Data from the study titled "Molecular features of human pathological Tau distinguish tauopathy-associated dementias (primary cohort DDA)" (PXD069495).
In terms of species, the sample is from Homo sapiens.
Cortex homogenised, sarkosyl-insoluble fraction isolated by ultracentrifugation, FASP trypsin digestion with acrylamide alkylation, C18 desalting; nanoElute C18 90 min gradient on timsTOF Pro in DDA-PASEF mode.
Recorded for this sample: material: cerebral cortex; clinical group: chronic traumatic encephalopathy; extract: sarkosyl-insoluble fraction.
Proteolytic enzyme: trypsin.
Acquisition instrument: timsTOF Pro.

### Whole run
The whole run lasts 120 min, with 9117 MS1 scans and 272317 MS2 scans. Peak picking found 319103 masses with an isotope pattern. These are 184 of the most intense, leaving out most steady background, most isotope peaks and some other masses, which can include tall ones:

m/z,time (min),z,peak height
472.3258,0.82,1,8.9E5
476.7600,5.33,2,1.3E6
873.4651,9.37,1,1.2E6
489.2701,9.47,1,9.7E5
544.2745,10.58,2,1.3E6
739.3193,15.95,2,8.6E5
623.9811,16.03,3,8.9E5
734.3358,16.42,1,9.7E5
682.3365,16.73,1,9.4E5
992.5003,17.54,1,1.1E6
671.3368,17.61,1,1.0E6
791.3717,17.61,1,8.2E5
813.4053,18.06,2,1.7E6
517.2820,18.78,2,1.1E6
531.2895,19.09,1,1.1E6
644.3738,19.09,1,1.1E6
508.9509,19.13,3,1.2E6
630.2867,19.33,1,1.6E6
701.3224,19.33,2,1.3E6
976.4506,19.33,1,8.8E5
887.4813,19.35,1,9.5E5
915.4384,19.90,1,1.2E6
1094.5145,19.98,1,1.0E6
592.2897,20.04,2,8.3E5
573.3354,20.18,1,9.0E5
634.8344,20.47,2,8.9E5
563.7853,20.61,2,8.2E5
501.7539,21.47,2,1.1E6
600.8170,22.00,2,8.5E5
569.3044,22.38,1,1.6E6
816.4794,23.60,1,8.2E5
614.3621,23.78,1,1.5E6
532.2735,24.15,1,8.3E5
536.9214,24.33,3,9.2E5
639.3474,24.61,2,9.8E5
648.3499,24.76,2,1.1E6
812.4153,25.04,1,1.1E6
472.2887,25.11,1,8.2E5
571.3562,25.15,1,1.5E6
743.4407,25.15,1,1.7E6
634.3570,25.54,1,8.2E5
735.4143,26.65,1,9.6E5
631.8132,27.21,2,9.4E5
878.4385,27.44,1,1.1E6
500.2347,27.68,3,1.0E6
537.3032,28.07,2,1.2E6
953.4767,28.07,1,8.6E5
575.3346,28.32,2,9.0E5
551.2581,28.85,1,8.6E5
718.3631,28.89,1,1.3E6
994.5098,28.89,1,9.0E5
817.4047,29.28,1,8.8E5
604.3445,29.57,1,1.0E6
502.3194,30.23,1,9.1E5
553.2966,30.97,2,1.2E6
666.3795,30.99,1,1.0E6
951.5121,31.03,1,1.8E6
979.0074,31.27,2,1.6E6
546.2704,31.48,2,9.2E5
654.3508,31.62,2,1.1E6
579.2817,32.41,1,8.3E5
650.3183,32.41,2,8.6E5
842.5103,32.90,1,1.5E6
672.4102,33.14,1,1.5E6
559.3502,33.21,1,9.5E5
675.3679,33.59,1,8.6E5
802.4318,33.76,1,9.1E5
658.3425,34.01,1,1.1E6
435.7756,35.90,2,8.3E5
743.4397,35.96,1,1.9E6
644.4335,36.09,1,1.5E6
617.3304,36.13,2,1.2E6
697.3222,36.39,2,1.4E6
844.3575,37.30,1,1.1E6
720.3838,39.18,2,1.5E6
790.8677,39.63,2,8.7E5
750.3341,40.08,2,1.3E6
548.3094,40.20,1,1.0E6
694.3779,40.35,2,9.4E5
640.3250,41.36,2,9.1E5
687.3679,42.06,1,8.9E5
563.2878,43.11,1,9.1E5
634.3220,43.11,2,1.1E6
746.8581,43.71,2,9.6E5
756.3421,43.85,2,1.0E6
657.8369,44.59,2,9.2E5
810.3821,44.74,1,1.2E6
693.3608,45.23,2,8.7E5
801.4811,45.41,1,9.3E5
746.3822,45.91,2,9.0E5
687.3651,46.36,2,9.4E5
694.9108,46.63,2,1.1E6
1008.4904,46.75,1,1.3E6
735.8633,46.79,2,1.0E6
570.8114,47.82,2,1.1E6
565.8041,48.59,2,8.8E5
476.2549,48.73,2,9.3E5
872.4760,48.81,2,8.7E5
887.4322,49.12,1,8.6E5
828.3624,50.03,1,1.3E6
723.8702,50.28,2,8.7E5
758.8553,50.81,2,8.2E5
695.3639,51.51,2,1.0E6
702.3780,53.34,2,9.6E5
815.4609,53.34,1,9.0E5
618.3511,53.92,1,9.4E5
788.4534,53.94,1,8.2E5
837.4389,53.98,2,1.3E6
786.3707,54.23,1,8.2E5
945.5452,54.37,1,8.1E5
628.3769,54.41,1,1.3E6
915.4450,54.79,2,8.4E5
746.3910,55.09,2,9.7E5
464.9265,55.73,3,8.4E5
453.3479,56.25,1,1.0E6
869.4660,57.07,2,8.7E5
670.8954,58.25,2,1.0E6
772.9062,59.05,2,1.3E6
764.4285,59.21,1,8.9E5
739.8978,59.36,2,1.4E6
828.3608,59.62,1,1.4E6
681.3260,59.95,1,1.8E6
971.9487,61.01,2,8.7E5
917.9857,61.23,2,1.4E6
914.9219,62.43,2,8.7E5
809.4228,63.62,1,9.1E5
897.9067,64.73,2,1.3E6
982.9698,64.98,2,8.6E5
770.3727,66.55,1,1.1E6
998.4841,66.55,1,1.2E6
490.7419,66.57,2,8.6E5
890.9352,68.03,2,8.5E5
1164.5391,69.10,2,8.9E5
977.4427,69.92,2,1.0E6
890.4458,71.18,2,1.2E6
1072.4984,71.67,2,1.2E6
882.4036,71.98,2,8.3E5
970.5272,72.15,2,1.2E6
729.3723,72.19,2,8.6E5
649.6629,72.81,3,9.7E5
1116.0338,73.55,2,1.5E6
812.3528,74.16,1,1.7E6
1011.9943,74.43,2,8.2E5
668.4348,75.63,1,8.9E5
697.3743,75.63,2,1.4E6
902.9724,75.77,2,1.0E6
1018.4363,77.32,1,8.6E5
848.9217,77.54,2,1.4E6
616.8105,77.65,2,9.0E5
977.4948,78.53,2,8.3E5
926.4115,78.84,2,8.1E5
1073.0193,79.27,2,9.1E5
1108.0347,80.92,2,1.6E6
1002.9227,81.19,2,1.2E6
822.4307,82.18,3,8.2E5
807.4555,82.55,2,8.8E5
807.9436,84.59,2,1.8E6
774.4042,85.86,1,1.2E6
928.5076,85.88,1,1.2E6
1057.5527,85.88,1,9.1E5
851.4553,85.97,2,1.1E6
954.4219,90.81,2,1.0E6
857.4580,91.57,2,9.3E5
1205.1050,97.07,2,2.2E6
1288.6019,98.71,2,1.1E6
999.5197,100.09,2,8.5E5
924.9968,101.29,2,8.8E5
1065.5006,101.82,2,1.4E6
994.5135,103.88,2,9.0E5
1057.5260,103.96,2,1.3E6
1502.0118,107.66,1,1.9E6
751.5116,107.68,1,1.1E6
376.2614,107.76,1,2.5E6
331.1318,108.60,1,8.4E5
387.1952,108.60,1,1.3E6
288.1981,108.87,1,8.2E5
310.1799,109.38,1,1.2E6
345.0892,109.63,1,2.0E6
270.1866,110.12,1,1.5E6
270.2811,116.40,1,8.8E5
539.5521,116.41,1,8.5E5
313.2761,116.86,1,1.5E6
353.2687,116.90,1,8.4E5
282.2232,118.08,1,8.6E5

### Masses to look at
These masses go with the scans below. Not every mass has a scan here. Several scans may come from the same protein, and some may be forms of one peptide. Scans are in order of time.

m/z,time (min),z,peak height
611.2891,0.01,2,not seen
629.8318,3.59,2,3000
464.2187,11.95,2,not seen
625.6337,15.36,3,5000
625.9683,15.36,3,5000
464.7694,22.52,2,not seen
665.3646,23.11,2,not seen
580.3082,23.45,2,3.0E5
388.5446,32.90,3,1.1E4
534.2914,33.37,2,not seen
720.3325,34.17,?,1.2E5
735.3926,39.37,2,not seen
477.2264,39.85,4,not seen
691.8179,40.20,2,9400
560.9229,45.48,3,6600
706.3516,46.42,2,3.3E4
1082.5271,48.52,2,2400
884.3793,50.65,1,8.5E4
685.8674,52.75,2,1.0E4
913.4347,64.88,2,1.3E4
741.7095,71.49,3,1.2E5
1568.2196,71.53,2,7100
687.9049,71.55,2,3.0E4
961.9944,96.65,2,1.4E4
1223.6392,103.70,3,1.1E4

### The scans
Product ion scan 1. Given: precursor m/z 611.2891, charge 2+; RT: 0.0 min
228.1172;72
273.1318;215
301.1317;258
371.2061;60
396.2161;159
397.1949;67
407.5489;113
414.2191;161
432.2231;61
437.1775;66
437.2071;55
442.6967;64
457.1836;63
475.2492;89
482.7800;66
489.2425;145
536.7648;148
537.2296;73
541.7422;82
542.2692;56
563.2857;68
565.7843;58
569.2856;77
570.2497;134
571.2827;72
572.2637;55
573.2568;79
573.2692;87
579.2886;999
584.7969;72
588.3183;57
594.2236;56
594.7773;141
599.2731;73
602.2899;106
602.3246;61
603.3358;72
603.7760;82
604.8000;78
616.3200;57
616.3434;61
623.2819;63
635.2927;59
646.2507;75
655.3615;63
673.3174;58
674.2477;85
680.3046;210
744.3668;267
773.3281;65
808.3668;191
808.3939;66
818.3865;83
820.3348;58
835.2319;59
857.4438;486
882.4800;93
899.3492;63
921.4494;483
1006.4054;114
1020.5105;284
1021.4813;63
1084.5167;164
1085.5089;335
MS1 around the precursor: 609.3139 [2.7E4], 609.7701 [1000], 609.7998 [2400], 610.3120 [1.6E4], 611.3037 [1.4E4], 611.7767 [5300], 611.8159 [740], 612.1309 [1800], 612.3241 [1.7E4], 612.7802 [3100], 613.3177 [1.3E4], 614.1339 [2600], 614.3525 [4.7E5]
Call: HYIQTM[+15.9949]QER
Match probability: 99%
Alternatives: none
Annotated peaks:
* 301.13 = b2
* 414.22 = b3
* 432.22 = y3
* 542.27 = b4
* 579.29 = prec-CH4SO^2
* 602.29 = prec-H2O^2
* 680.30 = y5
* 744.37 = y6-CH4SO
* 773.33 = b6-NH3
* 808.37 = y6
* 921.45 = y7
* 1020.51 = y8-CH4SO
* 1084.52 = y8

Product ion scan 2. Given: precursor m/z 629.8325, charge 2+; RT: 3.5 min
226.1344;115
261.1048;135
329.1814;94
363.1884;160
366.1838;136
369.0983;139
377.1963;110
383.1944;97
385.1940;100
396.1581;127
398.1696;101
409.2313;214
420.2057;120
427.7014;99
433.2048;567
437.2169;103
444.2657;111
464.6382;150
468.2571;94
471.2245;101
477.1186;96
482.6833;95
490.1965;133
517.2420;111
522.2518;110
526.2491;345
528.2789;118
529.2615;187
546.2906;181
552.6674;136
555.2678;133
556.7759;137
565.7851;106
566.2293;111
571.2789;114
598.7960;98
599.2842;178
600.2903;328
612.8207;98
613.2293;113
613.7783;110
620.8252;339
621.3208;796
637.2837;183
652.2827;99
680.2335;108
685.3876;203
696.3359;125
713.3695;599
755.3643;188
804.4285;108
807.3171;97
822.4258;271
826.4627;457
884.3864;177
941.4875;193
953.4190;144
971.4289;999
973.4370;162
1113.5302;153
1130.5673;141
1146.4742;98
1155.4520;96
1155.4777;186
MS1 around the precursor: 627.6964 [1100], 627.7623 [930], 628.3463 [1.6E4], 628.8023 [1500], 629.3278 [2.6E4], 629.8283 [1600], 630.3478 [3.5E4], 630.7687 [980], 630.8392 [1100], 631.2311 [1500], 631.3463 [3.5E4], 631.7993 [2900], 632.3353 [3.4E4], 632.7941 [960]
Call: KGNHYILN[+0.9840]GNK
Match probability: 75%
Alternatives: KGNHYILNGN[+0.9840]K - 15%
The fragments leave the site open.
Annotated peaks (top candidate):
* 409.23 = a4
* 420.21 = b4-NH3
* 433.20 = y4
* 437.22 = b4
* 529.26 = y5-NH3
* 546.29 = y5
* 556.78 = b10^2
* 565.79 = y10^2
* 600.29 = b5
* 620.83 = prec-H2O^2
* 621.32 = prec-NH3^2
* 696.34 = b6-NH3
* 713.37 = b6
* 822.43 = y7
* 826.46 = b7
* 941.49 = b8
* 1113.53 = y10-NH3
* 1130.57 = y10

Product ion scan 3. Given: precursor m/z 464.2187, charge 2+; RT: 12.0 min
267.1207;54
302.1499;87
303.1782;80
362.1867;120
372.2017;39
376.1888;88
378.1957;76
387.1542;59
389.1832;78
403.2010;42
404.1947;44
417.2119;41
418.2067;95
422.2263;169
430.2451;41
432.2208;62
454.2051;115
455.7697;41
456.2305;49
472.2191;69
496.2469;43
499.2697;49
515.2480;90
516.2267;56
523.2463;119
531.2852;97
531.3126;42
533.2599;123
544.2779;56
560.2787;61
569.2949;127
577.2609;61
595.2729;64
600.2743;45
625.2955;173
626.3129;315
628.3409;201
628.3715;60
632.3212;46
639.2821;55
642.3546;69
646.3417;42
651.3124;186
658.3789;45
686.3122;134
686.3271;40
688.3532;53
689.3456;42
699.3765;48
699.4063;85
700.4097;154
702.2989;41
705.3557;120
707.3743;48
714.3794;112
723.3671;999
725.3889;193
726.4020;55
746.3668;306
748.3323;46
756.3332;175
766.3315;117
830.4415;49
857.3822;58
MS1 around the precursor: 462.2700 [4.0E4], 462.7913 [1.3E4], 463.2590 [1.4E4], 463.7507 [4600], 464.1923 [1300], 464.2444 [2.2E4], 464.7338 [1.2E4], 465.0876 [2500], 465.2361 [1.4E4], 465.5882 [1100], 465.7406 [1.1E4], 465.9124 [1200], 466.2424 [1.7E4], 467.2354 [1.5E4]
Call: GM[+15.9949]PGFSTSK
Match probability: 80%
Alternatives: none
Annotated peaks:
* 302.15 = int(PGF)
* 362.19 = y7^2
* 389.18 = int(PGFS)
* 422.23 = y4
* 569.29 = y5
* 577.26 = int(PGFSTS)
* 626.31 = y6
* 705.36 = y7-H2O
* 723.37 = y7

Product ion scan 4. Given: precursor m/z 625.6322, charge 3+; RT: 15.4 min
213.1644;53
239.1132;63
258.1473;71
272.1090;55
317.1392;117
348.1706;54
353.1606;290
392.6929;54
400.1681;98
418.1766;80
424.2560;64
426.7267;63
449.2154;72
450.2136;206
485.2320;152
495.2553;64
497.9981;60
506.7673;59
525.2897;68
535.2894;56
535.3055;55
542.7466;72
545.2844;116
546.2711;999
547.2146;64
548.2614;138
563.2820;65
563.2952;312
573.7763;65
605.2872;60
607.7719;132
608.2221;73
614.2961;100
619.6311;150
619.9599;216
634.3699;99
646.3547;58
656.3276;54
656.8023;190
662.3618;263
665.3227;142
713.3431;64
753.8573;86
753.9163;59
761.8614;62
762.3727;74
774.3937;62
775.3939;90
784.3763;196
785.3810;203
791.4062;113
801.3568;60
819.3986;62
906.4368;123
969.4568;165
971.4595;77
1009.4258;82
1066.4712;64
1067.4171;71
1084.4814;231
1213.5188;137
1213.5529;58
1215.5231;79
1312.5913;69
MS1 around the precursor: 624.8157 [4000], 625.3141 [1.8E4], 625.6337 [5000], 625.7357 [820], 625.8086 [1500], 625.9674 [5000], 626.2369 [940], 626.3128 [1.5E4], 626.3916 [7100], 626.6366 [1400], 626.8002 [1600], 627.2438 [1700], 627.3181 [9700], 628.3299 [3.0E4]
Call: HTNPIVEN[+0.9840]GQTHPC[+71.0371]QK
Match probability: 99%
Alternatives: none
Annotated peaks:
* 239.11 = b2
* 258.15 = y2-NH3
* 353.16 = b3
* 392.69 = y6^2
* 400.17 = int(PC[+71.0371]Q)
* 424.26 = int(NPIV)
* 449.22 = y3
* 450.21 = b4
* 485.23 = y8^2
* 542.75 = y9^2
* 545.28 = b5-H2O
* 546.27 = y4
* 563.30 = b5
* 619.63 = prec-H2O^3
* 619.96 = prec-NH3^3
* 634.37 = a6
* 656.80 = y11^2
* 662.36 = b6
* 665.32 = b12^2
* 713.34 = y12^2
* 761.86 = y13^2
* 784.38 = y6
* 791.41 = b7
* 906.44 = b8
* 969.46 = y8
* 1066.47 = y9-H2O
* 1084.48 = y9
* 1213.52 = y10
* 1312.59 = y11

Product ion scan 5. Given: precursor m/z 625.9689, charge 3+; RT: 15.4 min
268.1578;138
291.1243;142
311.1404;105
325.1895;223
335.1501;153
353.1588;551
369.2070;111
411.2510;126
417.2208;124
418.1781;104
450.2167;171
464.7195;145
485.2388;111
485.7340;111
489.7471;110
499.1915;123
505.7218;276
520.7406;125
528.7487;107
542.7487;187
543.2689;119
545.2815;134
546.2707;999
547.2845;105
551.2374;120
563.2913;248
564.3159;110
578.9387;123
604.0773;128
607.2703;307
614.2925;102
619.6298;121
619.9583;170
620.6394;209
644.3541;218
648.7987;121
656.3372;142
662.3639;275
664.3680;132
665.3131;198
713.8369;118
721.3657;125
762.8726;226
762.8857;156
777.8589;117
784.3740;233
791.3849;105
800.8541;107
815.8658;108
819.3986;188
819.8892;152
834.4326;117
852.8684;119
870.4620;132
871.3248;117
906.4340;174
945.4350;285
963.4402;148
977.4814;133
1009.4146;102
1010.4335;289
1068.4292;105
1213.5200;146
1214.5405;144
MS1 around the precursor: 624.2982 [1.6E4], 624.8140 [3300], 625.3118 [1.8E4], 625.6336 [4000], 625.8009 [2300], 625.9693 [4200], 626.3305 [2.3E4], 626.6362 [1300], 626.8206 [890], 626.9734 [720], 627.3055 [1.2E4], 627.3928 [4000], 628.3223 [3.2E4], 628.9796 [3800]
Call: HTNPIVEN[+0.9840]GQTHPC[+71.0371]QK isolated at M+1
Match probability: 80%
Alternatives: none
Annotated peaks:
* 325.19 = int(NPI)
* 335.15 = b3-H2O
* 353.16 = b3
* 450.22 = b4
* 485.24 = y8^2
* 542.75 = y9^2
* 545.28 = b5-H2O
* 546.27 = y4
* 563.29 = b5
* 607.27 = y10^2
* 619.63 = prec-H2O^3
* 619.96 = prec-NH3^3
* 644.35 = b6-H2O
* 662.36 = b6
* 665.31 = b12^2
* 713.84 = b13^2
* 784.37 = y6
* 800.85 = b14^2
* 906.43 = b8
* 945.44 = b9-H2O
* 963.44 = b9
* 1213.52 = y10

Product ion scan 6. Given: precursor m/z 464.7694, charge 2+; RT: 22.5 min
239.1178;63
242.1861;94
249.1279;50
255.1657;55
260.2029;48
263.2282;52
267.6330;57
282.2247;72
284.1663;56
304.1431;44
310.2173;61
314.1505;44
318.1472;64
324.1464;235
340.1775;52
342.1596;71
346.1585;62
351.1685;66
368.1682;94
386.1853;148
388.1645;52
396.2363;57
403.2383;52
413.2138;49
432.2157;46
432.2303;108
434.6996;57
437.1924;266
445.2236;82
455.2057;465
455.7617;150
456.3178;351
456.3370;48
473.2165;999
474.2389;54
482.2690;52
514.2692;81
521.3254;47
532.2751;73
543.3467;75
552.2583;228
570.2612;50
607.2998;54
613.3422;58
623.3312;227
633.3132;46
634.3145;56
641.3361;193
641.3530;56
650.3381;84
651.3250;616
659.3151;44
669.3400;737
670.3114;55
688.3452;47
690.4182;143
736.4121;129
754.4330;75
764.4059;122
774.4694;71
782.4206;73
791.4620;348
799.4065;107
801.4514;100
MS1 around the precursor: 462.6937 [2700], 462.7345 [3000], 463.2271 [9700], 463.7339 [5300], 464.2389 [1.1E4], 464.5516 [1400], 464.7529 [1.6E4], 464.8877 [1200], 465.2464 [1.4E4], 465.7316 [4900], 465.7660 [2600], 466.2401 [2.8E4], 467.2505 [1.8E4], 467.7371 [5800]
Call: HTFSPVIK
Match probability: 99%
Alternatives: none
Annotated peaks:
* 239.12 = b2
* 242.19 = y2-H2O
* 368.17 = b3-H2O
* 386.19 = b3
* 396.24 = y7^2
* 455.21 = b4-H2O
* 455.76 = prec-H2O^2
* 456.32 = y4
* 473.22 = b4
* 543.35 = y5
* 552.26 = b5-H2O
* 570.26 = b5
* 641.34 = a6
* 651.33 = b6-H2O
* 669.34 = b6
* 690.42 = y6
* 764.41 = b7-H2O
* 782.42 = b7
* 791.46 = y7

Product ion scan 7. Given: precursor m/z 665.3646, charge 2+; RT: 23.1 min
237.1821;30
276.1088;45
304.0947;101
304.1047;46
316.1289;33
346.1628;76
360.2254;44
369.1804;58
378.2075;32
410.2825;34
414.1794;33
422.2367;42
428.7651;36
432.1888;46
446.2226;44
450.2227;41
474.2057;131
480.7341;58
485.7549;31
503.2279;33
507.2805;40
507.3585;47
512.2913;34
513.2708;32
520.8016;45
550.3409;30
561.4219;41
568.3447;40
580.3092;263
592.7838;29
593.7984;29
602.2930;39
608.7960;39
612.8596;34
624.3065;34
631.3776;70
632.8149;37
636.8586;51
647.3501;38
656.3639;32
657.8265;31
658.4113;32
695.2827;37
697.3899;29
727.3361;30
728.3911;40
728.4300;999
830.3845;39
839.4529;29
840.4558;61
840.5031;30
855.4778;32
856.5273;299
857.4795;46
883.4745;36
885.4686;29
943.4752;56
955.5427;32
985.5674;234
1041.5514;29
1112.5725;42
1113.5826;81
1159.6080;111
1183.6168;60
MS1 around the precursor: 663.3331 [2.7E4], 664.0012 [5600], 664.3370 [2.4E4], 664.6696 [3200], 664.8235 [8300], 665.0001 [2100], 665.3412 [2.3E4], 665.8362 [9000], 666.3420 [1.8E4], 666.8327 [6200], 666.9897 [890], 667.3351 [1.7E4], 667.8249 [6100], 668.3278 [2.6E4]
Call: GLC[+71.0371]EKPLASAAAK
Match probability: 99%
Alternatives: none
Annotated peaks:
* 304.09 = int(C[+71.0371]E)
* 360.23 = y4
* 414.18 = int(C[+71.0371]EK-H2O)
* 428.77 = y9^2
* 432.19 = int(C[+71.0371]EK)
* 474.21 = b4
* 485.75 = b9^2
* 580.31 = y11^2
* 602.29 = b5
* 631.38 = y7
* 636.86 = y12^2
* 656.36 = prec-H2O^2
* 728.43 = y8
* 855.48 = a8
* 856.53 = y9
* 883.47 = b8
* 985.57 = y10
* 1041.55 = b10
* 1112.57 = b11
* 1159.61 = y11
* 1183.62 = b12

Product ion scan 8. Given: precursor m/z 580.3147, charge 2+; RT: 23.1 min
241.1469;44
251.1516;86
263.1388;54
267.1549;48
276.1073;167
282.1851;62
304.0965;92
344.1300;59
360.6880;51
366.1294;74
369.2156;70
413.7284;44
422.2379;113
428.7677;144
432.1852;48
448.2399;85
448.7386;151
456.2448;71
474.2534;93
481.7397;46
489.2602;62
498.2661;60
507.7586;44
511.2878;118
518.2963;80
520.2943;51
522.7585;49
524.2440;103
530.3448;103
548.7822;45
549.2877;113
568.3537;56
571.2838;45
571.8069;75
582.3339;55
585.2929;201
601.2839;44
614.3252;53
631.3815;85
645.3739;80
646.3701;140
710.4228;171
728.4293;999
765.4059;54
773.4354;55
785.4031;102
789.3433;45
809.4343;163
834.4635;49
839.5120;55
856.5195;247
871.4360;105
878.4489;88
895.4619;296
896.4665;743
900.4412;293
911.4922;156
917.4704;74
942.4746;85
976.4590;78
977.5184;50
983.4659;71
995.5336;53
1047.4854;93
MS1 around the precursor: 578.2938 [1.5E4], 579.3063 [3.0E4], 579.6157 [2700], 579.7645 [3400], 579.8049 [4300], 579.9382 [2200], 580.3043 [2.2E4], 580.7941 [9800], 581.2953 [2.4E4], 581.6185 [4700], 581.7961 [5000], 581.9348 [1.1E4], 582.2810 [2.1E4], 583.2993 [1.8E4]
Against scan 7, this peptide measures about 170.10 Da lighter. Recurring here: scan 7's y7, y8, y9 and y9^2. Shifted by that mass: that scan's b5 to 432.19 (b3 here), b10 to 871.44 (b8 here), b11 to 942.47 (b9 here).
Call: C[+71.0371]EKPLASAAAK
Match probability: 99%
Alternatives: none
Annotated peaks:
* 304.10 = b2
* 369.22 = int(PLAS)
* 428.77 = y9^2
* 432.19 = b3
* 511.29 = int(PLASAA)
* 518.30 = y6
* 571.81 = prec-NH3^2
* 631.38 = y7
* 710.42 = y8-H2O
* 728.43 = y8
* 839.51 = y9-NH3
* 856.52 = y9
* 871.44 = b8
* 942.47 = b9

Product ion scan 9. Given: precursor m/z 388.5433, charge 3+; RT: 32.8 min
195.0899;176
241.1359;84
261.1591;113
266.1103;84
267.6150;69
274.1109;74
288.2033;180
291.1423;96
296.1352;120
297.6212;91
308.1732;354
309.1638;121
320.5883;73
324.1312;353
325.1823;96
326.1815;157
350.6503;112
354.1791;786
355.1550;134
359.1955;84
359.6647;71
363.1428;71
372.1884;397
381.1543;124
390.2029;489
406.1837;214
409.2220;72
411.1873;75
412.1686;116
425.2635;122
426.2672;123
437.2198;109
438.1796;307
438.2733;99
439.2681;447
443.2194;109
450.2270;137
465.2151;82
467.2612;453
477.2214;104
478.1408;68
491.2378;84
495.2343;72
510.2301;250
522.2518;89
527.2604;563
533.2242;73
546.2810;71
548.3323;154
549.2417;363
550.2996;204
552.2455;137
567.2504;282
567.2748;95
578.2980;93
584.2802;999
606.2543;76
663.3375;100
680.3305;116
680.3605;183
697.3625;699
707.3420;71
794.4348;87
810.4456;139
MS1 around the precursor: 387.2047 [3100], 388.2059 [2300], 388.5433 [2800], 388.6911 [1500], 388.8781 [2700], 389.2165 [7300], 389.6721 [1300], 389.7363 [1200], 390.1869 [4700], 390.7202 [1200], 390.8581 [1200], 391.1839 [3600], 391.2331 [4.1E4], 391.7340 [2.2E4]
Call: PAANILGHENK
Match probability: 99%
Alternatives: none
Annotated peaks:
* 195.09 = int(GH)
* 261.16 = y2
* 308.17 = int(LGH)
* 324.13 = int(GHE)
* 326.18 = a4
* 354.18 = b4
* 363.14 = int(HEN-H2O)
* 372.19 = y3-H2O
* 381.15 = int(HEN)
* 390.20 = y3
* 439.27 = a5
* 450.23 = b5-NH3
* 467.26 = b5
* 510.23 = y4-NH3
* 527.26 = y4
* 567.25 = y5-NH3
* 584.28 = y5
* 680.33 = y6-NH3
* 697.36 = y6
* 810.45 = y7

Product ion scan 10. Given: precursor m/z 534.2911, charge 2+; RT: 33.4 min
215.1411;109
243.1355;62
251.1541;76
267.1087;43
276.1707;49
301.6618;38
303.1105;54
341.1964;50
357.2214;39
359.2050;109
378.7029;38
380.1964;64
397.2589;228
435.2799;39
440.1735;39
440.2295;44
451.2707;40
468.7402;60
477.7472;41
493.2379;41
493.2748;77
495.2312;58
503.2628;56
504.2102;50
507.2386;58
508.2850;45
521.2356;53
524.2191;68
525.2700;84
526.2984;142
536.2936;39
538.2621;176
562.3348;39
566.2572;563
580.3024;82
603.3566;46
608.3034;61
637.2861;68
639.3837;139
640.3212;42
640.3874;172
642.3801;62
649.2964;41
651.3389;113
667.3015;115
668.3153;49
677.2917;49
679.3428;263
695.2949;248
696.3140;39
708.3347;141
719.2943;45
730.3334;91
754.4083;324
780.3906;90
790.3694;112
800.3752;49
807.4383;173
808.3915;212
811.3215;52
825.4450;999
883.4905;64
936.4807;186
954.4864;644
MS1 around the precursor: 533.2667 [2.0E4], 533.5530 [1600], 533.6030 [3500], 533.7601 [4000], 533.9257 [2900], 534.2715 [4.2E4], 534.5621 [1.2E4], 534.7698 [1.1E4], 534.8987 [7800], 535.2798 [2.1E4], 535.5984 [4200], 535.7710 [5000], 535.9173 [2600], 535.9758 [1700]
Call: IEADLEHLK
Match probability: 99%
Alternatives: none
Annotated peaks:
* 215.14 = a2
* 243.14 = b2
* 267.11 = int(EH)
* 397.26 = y3
* 468.74 = y8-H2O^2
* 477.75 = y8^2
* 493.27 = int(LEHL)
* 508.29 = y4-H2O
* 526.30 = y4
* 639.38 = y5
* 754.41 = y6
* 780.39 = a7
* 790.37 = b7-H2O
* 807.44 = y7-H2O
* 808.39 = b7
* 825.45 = y7
* 936.48 = y8-H2O
* 954.49 = y8

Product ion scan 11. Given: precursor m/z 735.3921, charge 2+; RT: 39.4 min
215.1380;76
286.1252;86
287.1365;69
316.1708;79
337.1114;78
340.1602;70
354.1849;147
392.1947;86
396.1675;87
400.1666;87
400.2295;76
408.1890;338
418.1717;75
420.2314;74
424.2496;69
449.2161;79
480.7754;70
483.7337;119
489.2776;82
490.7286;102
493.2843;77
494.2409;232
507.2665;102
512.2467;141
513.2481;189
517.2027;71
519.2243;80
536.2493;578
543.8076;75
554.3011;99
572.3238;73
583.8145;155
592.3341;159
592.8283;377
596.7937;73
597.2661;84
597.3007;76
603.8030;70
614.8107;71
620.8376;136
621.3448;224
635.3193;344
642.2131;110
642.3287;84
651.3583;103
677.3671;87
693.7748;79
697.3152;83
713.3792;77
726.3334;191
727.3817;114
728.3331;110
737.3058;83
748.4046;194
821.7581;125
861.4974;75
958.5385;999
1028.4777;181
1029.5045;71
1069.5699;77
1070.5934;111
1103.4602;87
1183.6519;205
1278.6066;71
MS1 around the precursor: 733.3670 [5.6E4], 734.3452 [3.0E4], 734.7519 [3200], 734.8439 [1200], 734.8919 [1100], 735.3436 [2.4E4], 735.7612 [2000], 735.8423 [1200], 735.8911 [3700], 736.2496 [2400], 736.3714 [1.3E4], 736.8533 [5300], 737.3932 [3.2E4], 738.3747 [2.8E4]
Call: ASAGPQPLLVQSC[+71.0371]K
Match probability: 99%
Alternatives: none
Annotated peaks:
* 287.14 = b4
* 408.19 = y3
* 494.24 = b6-H2O
* 512.25 = b6
* 519.22 = y4-NH3
* 536.25 = y4
* 543.81 = y9^2
* 583.81 = y10-NH3^2
* 592.33 = y10^2
* 620.84 = y11^2
* 635.32 = y5
* 748.40 = y6
* 861.50 = y7
* 958.54 = y8
* 1069.57 = y9-NH3
* 1183.65 = y10

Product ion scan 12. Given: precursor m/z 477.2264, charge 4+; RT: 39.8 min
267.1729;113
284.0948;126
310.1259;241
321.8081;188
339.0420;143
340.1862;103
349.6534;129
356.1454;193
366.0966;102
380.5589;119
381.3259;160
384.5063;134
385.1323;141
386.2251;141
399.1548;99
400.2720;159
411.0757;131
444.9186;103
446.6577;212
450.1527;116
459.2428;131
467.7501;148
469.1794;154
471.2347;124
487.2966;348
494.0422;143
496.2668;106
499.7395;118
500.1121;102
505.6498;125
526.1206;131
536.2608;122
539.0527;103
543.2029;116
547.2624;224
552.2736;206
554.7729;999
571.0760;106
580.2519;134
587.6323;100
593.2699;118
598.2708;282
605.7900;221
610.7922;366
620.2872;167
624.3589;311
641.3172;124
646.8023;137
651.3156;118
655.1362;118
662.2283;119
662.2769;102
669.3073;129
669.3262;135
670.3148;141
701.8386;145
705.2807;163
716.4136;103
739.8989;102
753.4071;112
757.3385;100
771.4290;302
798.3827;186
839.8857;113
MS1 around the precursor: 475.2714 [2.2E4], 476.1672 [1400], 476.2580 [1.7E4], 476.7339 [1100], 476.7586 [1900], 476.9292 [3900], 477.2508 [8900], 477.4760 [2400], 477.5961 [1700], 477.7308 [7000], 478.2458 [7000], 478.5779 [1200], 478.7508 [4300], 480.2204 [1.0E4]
Call: LPEEEAEC[+71.0371]YFHSRPK
Match probability: 99%
Alternatives: none
Annotated peaks:
* 340.19 = b3
* 356.15 = int(PEE)
* 400.27 = y3
* 459.24 = y7-NH3^2
* 467.75 = y7^2
* 487.30 = y4
* 554.77 = y8^2
* 580.25 = b5-H2O
* 598.27 = b5
* 624.36 = y5
* 641.32 = a6
* 669.31 = b6
* 753.41 = y6-H2O
* 771.43 = y6

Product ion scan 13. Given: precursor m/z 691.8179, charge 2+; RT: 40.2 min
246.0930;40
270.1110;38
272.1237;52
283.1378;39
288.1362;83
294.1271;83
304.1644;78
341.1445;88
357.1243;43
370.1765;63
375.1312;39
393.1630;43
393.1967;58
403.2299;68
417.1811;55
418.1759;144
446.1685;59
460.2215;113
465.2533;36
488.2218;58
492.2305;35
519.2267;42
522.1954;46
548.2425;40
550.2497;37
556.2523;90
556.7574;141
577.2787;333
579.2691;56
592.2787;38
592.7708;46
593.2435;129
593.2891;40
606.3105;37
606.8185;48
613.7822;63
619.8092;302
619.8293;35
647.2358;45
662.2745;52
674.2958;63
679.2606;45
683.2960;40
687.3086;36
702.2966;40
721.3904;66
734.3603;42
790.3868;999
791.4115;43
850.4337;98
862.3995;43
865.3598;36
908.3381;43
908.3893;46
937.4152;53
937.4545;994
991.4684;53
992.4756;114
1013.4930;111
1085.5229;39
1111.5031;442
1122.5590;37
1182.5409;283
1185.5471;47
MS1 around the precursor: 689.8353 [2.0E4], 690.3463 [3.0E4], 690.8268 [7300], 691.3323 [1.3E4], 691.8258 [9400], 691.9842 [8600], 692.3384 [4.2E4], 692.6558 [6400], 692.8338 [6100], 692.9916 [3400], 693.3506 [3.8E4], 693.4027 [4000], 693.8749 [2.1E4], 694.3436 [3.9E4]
Call: AEAC[+71.0371]FVNC[+71.0371]VER
Match probability: 99%
Alternatives: none
Annotated peaks:
* 246.09 = int(AC[+71.0371])
* 272.12 = b3
* 304.16 = y2
* 357.12 = int(EAC[+71.0371]-H2O)
* 375.13 = int(EAC[+71.0371])
* 403.23 = y3
* 418.18 = a4
* 446.17 = b4
* 460.22 = y7-H2O^2
* 492.23 = int(AC[+71.0371]FV)
* 556.25 = y8^2
* 577.28 = y4
* 593.24 = b5
* 674.30 = b6-H2O
* 683.30 = prec-NH3^2
* 790.39 = y6
* 937.45 = y7
* 1111.50 = y8
* 1182.54 = y9
Further peaks fit a co-eluting peptide: SGPGAYESGIMVSK, 2+, precursor 691.84. Ions: b7 662.27, y7 721.39, y8 850.43, y9 1013.49

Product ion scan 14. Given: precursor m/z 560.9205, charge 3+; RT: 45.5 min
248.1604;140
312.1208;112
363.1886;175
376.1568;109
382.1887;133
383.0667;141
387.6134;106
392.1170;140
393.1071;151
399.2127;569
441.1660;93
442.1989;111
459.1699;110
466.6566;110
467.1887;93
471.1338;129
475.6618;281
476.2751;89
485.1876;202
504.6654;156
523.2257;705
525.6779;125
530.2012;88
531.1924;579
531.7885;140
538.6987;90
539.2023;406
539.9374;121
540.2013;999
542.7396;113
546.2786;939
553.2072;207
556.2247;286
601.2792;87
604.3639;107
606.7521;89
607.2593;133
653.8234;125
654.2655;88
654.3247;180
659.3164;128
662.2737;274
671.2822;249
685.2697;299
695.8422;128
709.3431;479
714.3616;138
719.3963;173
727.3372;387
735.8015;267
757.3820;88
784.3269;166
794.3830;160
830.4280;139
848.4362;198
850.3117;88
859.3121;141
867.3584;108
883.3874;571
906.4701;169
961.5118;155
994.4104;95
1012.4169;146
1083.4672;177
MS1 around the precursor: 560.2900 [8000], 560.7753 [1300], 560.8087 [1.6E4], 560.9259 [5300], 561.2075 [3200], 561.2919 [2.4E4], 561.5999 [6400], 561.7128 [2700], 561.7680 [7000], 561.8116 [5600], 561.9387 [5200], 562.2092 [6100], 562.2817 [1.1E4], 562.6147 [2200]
Compared with scan 12, this peptide measures about 225.14 Da lighter. Shifted by that mass, divided by the ion's charge: that scan's y5 to 399.21 (y3 here), y6 to 546.28 (y4 here), y8^2 to 442.20 (y6^2 here).
Call: LPEEEAEC[+71.0371]YFHSR
Match probability: 99%
Alternatives: none
Annotated peaks:
* 382.19 = y3-NH3
* 399.21 = y3
* 442.20 = y6^2
* 459.17 = int(EEEA)
* 485.19 = int(C[+71.0371]YF)
* 546.28 = y4
* 556.22 = int(PEEEA)
* 606.75 = y9^2
* 607.26 = y9^2 13C
* 662.27 = y10-H2O^2
* 671.28 = y10^2
* 685.27 = int(PEEEAE)
* 709.34 = y5
* 735.80 = y11^2
* 784.33 = y12^2
* 883.39 = y6
* 994.41 = y7-H2O
* 1083.47 = y8

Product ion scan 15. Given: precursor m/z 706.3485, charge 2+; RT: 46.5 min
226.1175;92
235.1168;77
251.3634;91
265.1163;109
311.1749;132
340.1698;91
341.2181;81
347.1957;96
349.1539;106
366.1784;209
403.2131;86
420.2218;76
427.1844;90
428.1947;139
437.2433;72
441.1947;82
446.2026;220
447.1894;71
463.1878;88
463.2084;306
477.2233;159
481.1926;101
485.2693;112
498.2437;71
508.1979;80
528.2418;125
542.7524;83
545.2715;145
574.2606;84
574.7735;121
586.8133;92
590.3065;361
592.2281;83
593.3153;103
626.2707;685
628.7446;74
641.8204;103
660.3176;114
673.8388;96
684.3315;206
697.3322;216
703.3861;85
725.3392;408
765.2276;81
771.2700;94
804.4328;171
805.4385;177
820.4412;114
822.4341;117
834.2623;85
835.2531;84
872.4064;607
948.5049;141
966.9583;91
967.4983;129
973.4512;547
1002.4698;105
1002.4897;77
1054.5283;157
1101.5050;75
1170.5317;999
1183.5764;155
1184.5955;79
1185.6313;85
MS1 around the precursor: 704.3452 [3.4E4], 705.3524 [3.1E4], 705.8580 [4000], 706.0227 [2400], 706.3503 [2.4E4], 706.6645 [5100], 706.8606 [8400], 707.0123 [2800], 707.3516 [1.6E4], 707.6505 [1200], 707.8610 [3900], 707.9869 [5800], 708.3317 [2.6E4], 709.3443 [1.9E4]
Call: VEESYTILC[+71.0371]QR
Match probability: 90%
Alternatives: none
Annotated peaks:
* 427.18 = b4-H2O
* 477.22 = y3
* 590.31 = y4
* 697.33 = prec-H2O^2
* 703.39 = y5
* 804.43 = y6
* 805.44 = y6 13C
* 967.50 = y7
* 1054.53 = y8
* 1183.58 = y9

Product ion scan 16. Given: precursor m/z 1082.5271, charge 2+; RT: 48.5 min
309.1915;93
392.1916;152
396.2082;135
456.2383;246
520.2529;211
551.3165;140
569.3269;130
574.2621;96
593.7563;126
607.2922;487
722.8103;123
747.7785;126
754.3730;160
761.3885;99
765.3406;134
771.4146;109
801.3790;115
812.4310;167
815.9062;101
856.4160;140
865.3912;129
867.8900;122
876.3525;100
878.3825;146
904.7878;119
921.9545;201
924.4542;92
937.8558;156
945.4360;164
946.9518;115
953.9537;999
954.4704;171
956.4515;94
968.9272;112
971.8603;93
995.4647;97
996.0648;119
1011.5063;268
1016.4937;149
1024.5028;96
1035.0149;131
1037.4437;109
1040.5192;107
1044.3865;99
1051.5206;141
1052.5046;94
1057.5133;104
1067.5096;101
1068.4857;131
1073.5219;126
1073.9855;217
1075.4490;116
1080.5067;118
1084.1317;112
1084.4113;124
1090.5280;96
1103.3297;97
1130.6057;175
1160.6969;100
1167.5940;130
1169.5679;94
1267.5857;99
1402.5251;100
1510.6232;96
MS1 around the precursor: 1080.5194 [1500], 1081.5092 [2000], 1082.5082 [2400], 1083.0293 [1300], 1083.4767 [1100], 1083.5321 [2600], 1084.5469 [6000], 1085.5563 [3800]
Call: ASVPTIQDQASAM[+15.9949]QLSQC[+71.0371]AK
Match probability: 90%
Alternatives: none
Annotated peaks:
* 392.19 = y3
* 456.24 = b5
* 520.25 = y4
* 551.32 = b6-H2O
* 569.33 = b6
* 607.29 = y5
* 812.43 = b8
* 921.95 = y17-CH4SO^2
* 945.44 = y17-NH3^2
* 953.95 = y17^2
* 995.46 = y8
* 1011.51 = b10
* 1073.52 = prec-H2O^2
* 1169.57 = b12

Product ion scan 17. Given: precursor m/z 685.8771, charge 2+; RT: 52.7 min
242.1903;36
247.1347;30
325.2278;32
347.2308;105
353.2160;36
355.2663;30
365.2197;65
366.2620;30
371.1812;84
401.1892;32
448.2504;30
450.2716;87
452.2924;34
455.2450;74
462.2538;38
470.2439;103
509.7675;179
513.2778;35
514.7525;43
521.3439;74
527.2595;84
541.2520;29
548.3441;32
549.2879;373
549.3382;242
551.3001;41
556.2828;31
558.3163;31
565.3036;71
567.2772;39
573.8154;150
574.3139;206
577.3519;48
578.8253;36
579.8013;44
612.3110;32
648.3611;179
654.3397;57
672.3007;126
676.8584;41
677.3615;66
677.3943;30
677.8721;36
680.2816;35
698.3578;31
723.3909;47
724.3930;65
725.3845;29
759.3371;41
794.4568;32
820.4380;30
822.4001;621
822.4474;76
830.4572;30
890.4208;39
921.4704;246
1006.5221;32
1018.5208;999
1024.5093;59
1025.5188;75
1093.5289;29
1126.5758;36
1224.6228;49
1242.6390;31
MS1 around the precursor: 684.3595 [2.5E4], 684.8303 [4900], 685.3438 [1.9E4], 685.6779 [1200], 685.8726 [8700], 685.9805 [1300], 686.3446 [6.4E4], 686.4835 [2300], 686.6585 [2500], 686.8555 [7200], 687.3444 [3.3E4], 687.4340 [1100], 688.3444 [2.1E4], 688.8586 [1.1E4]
Call: LAGHSRTVSDSIK
Match probability: 98%
Alternatives: none
Annotated peaks:
* 347.23 = y3
* 455.25 = b9^2
* 462.25 = y4
* 549.29 = y5
* 556.28 = b11^2
* 565.30 = y10^2
* 648.36 = y6
* 676.86 = prec-H2O^2
* 677.36 = prec-NH3^2
* 723.39 = b7
* 822.45 = b8
* 1006.52 = b10-H2O
* 1024.51 = b10
* 1025.52 = b10 13C
* 1093.53 = b11-H2O
* 1224.62 = b12

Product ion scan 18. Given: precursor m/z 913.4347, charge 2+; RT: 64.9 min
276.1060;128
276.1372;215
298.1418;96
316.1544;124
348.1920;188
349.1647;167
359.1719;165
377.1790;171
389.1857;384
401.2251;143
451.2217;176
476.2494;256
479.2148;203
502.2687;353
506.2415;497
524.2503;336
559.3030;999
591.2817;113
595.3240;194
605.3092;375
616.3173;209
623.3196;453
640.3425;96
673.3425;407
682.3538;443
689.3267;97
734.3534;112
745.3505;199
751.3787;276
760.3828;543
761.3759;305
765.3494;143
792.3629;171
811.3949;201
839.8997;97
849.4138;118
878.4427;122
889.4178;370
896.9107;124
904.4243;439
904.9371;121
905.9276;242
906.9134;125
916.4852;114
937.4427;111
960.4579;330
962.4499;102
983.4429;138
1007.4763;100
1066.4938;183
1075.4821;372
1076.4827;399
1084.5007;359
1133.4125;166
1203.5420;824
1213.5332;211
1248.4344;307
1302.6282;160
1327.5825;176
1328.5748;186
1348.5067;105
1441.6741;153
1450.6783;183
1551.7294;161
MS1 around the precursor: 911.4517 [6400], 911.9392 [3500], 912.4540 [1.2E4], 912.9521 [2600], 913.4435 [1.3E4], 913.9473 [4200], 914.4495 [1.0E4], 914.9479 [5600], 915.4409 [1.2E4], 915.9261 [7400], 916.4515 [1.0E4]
Call: FQTFVQDAESNPLC[+71.0371]R
Match probability: 99%
Alternatives: none
Annotated peaks:
* 276.14 = b2
* 348.19 = int(TFV)
* 349.16 = y2
* 359.17 = b3-H2O
* 377.18 = b3
* 476.25 = int(QTFV)
* 506.24 = b4-H2O
* 524.25 = b4
* 559.30 = y4
* 595.32 = a5
* 605.31 = b5-H2O
* 623.32 = b5
* 673.34 = y5
* 734.35 = b6-NH3
* 751.38 = b6
* 760.38 = y6
* 839.90 = y14^2
* 889.42 = y7
* 904.42 = prec-H2O^2
* 937.44 = b8
* 960.46 = y8
* 1066.49 = b9
* 1075.48 = y9
* 1076.48 = y9 13C
* 1203.54 = y10
* 1302.63 = y11

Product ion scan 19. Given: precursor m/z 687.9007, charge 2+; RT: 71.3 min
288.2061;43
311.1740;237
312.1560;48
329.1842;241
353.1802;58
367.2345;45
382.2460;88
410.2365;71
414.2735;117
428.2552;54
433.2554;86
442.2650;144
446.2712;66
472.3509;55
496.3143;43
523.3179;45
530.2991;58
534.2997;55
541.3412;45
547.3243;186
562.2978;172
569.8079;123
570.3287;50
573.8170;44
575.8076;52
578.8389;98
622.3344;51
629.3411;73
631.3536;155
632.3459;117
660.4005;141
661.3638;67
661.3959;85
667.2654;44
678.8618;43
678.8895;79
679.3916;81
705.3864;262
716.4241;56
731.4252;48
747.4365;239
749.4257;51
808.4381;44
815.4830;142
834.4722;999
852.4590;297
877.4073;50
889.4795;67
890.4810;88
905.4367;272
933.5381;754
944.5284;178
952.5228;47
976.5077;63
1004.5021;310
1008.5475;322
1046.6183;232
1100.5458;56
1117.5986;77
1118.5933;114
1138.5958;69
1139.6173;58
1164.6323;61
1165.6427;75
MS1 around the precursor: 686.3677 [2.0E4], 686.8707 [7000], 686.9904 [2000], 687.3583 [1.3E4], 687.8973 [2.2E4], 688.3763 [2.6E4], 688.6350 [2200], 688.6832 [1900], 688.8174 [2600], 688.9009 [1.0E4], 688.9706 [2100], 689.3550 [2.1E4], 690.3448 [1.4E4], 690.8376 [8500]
Call: LPGVGVFGTSLTAR
Match probability: 90%
Alternatives: none
Annotated peaks:
* 367.23 = b4
* 523.32 = b6
* 530.30 = y5-NH3
* 547.32 = y5
* 573.82 = y12-H2O^2
* 622.33 = y13-H2O^2
* 631.35 = y13^2
* 678.89 = prec-H2O^2
* 679.39 = prec-H2O^2 13C
* 705.39 = y7
* 852.46 = y8
* 1008.55 = y10
* 1164.63 = y12
* 1165.64 = y12 13C

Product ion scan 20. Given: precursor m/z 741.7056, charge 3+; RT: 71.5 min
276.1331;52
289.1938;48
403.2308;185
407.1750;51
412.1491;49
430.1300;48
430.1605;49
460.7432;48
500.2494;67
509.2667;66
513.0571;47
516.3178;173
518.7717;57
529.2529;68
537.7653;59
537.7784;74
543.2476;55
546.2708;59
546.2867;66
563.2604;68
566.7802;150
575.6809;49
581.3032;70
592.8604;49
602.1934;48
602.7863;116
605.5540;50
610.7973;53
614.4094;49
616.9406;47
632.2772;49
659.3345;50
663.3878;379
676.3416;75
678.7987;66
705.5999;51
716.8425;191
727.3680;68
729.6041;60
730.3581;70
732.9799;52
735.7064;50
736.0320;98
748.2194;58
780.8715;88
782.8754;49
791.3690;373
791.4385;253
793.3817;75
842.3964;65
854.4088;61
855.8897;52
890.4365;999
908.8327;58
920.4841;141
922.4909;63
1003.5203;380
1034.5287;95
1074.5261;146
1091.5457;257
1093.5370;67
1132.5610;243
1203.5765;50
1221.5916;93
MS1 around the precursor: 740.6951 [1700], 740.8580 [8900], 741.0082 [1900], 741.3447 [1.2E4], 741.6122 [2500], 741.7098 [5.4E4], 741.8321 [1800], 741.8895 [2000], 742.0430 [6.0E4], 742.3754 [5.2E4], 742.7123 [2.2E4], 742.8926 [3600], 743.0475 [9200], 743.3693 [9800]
Call: unidentified

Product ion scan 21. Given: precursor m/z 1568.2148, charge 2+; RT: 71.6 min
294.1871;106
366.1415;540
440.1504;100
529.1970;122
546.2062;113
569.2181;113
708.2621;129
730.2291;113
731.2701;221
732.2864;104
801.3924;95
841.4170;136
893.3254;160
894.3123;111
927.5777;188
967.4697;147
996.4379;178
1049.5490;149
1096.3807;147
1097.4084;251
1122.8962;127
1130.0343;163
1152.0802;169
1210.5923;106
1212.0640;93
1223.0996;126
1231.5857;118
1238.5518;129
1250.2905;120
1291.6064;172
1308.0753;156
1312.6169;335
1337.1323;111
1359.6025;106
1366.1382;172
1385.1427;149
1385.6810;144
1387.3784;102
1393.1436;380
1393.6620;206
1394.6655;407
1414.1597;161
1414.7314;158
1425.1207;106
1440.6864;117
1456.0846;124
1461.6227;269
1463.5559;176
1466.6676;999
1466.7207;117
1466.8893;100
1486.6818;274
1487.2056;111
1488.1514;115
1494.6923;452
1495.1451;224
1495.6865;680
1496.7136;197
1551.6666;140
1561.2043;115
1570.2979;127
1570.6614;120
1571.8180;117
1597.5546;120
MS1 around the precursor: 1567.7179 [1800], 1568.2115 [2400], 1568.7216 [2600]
Call: no confident match

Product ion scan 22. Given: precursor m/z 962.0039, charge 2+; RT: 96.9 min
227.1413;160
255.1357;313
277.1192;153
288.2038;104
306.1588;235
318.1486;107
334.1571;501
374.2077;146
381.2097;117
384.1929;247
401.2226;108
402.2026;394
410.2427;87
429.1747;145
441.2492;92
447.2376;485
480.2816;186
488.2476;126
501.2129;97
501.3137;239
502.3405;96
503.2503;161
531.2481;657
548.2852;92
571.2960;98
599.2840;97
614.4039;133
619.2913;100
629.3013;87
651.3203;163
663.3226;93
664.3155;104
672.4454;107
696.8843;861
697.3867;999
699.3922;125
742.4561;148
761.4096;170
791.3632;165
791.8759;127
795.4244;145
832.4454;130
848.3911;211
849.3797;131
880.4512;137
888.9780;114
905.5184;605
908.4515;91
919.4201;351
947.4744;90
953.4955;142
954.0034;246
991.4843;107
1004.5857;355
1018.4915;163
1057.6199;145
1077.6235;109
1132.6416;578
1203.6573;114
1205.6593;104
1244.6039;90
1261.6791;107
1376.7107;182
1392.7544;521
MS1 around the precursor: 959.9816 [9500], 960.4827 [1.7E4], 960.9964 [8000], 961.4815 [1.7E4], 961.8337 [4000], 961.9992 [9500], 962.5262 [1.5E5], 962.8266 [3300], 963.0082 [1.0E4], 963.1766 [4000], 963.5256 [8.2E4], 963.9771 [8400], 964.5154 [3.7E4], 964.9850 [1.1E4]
Call: FWITN[+0.9840]GPDADVLIVYAK
Match probability: 60%
Alternatives: none
Annotated peaks:
* 306.16 = a2
* 334.16 = b2
* 381.21 = y3
* 447.24 = b3
* 480.28 = y4
* 548.29 = b4
* 795.42 = y15^2
* 953.50 = prec-NH3^2
* 954.00 = prec-NH3^2 13C
* 1203.66 = y11

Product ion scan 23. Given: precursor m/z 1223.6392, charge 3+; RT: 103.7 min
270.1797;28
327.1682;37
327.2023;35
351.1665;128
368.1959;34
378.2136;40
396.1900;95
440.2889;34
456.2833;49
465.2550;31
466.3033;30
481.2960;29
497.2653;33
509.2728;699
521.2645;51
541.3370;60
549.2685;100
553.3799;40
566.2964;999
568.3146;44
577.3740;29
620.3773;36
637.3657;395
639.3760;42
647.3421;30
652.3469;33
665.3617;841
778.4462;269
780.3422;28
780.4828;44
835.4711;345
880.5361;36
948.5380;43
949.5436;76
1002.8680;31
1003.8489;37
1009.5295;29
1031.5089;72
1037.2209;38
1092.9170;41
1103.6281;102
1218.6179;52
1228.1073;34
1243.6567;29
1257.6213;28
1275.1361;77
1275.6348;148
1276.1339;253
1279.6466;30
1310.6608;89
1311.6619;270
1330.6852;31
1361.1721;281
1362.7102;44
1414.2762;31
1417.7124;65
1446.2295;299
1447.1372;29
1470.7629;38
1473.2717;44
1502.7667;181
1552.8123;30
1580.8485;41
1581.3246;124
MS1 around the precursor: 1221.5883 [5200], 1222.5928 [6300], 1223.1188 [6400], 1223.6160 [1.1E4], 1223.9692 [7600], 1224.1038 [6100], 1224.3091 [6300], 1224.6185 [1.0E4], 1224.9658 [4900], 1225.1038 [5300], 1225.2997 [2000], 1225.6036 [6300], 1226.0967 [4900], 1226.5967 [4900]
Call: [-17.0265]-QLGNLGVLGITAPVQYGGSGLGYLEHVLVM[+15.9949]EEISR
Match probability: 90%
Alternatives: none
Annotated peaks:
* 270.18 = int(LGV)
* 327.20 = int(GVLG)
* 368.20 = a4
* 396.19 = b4
* 509.27 = b5
* 549.27 = b6-NH3
* 566.30 = b6
* 637.37 = a7
* 647.34 = b7-H2O
* 665.36 = b7
* 778.45 = b8
* 780.34 = y6
* 835.47 = b9
* 948.54 = b10
* 1031.51 = y19^2
* 1103.63 = b12-NH3
* 1275.14 = y23^2
* 1275.63 = y23^2 13C
* 1276.13 = y23^2 13C2
* 1310.66 = y24^2
* 1330.69 = b27-NH3^2
* 1361.17 = y25^2
* 1417.71 = y26^2
* 1446.23 = y27^2
* 1470.76 = y12
* 1502.77 = y28^2
* 1580.85 = y30^2

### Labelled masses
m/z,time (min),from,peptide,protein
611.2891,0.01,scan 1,HYIQTM[+15.9949]QER,ARHGEF12
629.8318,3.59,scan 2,KGNHYILN[+0.9840]GNK (site uncertain),IVD
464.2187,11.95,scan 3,GM[+15.9949]PGFSTSK (uncertain),"IVD, if the peptide is right"
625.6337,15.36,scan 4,HTNPIVEN[+0.9840]GQTHPC[+71.0371]QK,TNPO3
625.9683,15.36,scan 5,HTNPIVEN[+0.9840]GQTHPC[+71.0371]QK isolated at M+1 (uncertain),"TNPO3, if the peptide is right"
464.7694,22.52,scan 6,HTFSPVIK,ARHGEF12
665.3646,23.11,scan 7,GLC[+71.0371]EKPLASAAAK,TNPO3
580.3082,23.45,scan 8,C[+71.0371]EKPLASAAAK,TNPO3
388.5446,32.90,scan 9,PAANILGHENK,IVD
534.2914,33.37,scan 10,IEADLEHLK,ARHGEF12
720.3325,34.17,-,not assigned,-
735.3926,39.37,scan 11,ASAGPQPLLVQSC[+71.0371]K,TLN1
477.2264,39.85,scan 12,LPEEEAEC[+71.0371]YFHSRPK,PNPO
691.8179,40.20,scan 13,AEAC[+71.0371]FVNC[+71.0371]VER,TIMM8A
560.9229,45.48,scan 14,LPEEEAEC[+71.0371]YFHSR,PNPO
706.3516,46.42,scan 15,VEESYTILC[+71.0371]QR,ARHGEF12
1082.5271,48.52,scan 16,ASVPTIQDQASAM[+15.9949]QLSQC[+71.0371]AK,TLN1
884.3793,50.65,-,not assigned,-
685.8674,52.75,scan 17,LAGHSRTVSDSIK,TLN1
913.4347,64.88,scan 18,FQTFVQDAESNPLC[+71.0371]R,ARHGEF12
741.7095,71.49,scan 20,not assigned,-
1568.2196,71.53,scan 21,not assigned,-
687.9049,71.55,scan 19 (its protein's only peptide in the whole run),LPGVGVFGTSLTAR,GFOD1 (rests on one peptide)
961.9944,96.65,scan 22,FWITN[+0.9840]GPDADVLIVYAK (uncertain),"IVD, if the peptide is right"
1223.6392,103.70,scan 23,[-17.0265]-QLGNLGVLGITAPVQYGGSGLGYLEHVLVM[+15.9949]EEISR,IVD

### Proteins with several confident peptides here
- Scans 1, 6, 10, 15 and 18: 5 peptides of Rho guanine nucleotide exchange factor 12 (ARHGEF12, Q9NZN5). These scans cover residues 463-471, 908-922, 1074-1081, 1510-1518 and 1520-1530 of its 1544 residues.
- Scans 2, 9 and 23: 3 peptides of Isovaleryl-CoA dehydrogenase, mitochondrial (IVD, P26440). These scans cover residues 86-120, 186-196 and 264-274 of its 426 residues. Scans 3 and 22 may belong here too.
- Scans 4, 7 and 8: 3 peptides of Transportin-3 (TNPO3, Q9Y5L0). These scans cover residues 509-521 and 621-636 of its 923 residues. Scan 5 may belong here too.
- Scans 11, 16 and 17: 3 peptides of Talin-1 (TLN1, Q9Y490). These scans cover residues 944-957, 1006-1025 and 1633-1645 of its 2541 residues.
- Scans 12 and 14: 2 peptides of Pyridoxine-5'-phosphate oxidase (PNPO, Q9NVS9). These scans cover residues 149-163 of its 261 residues.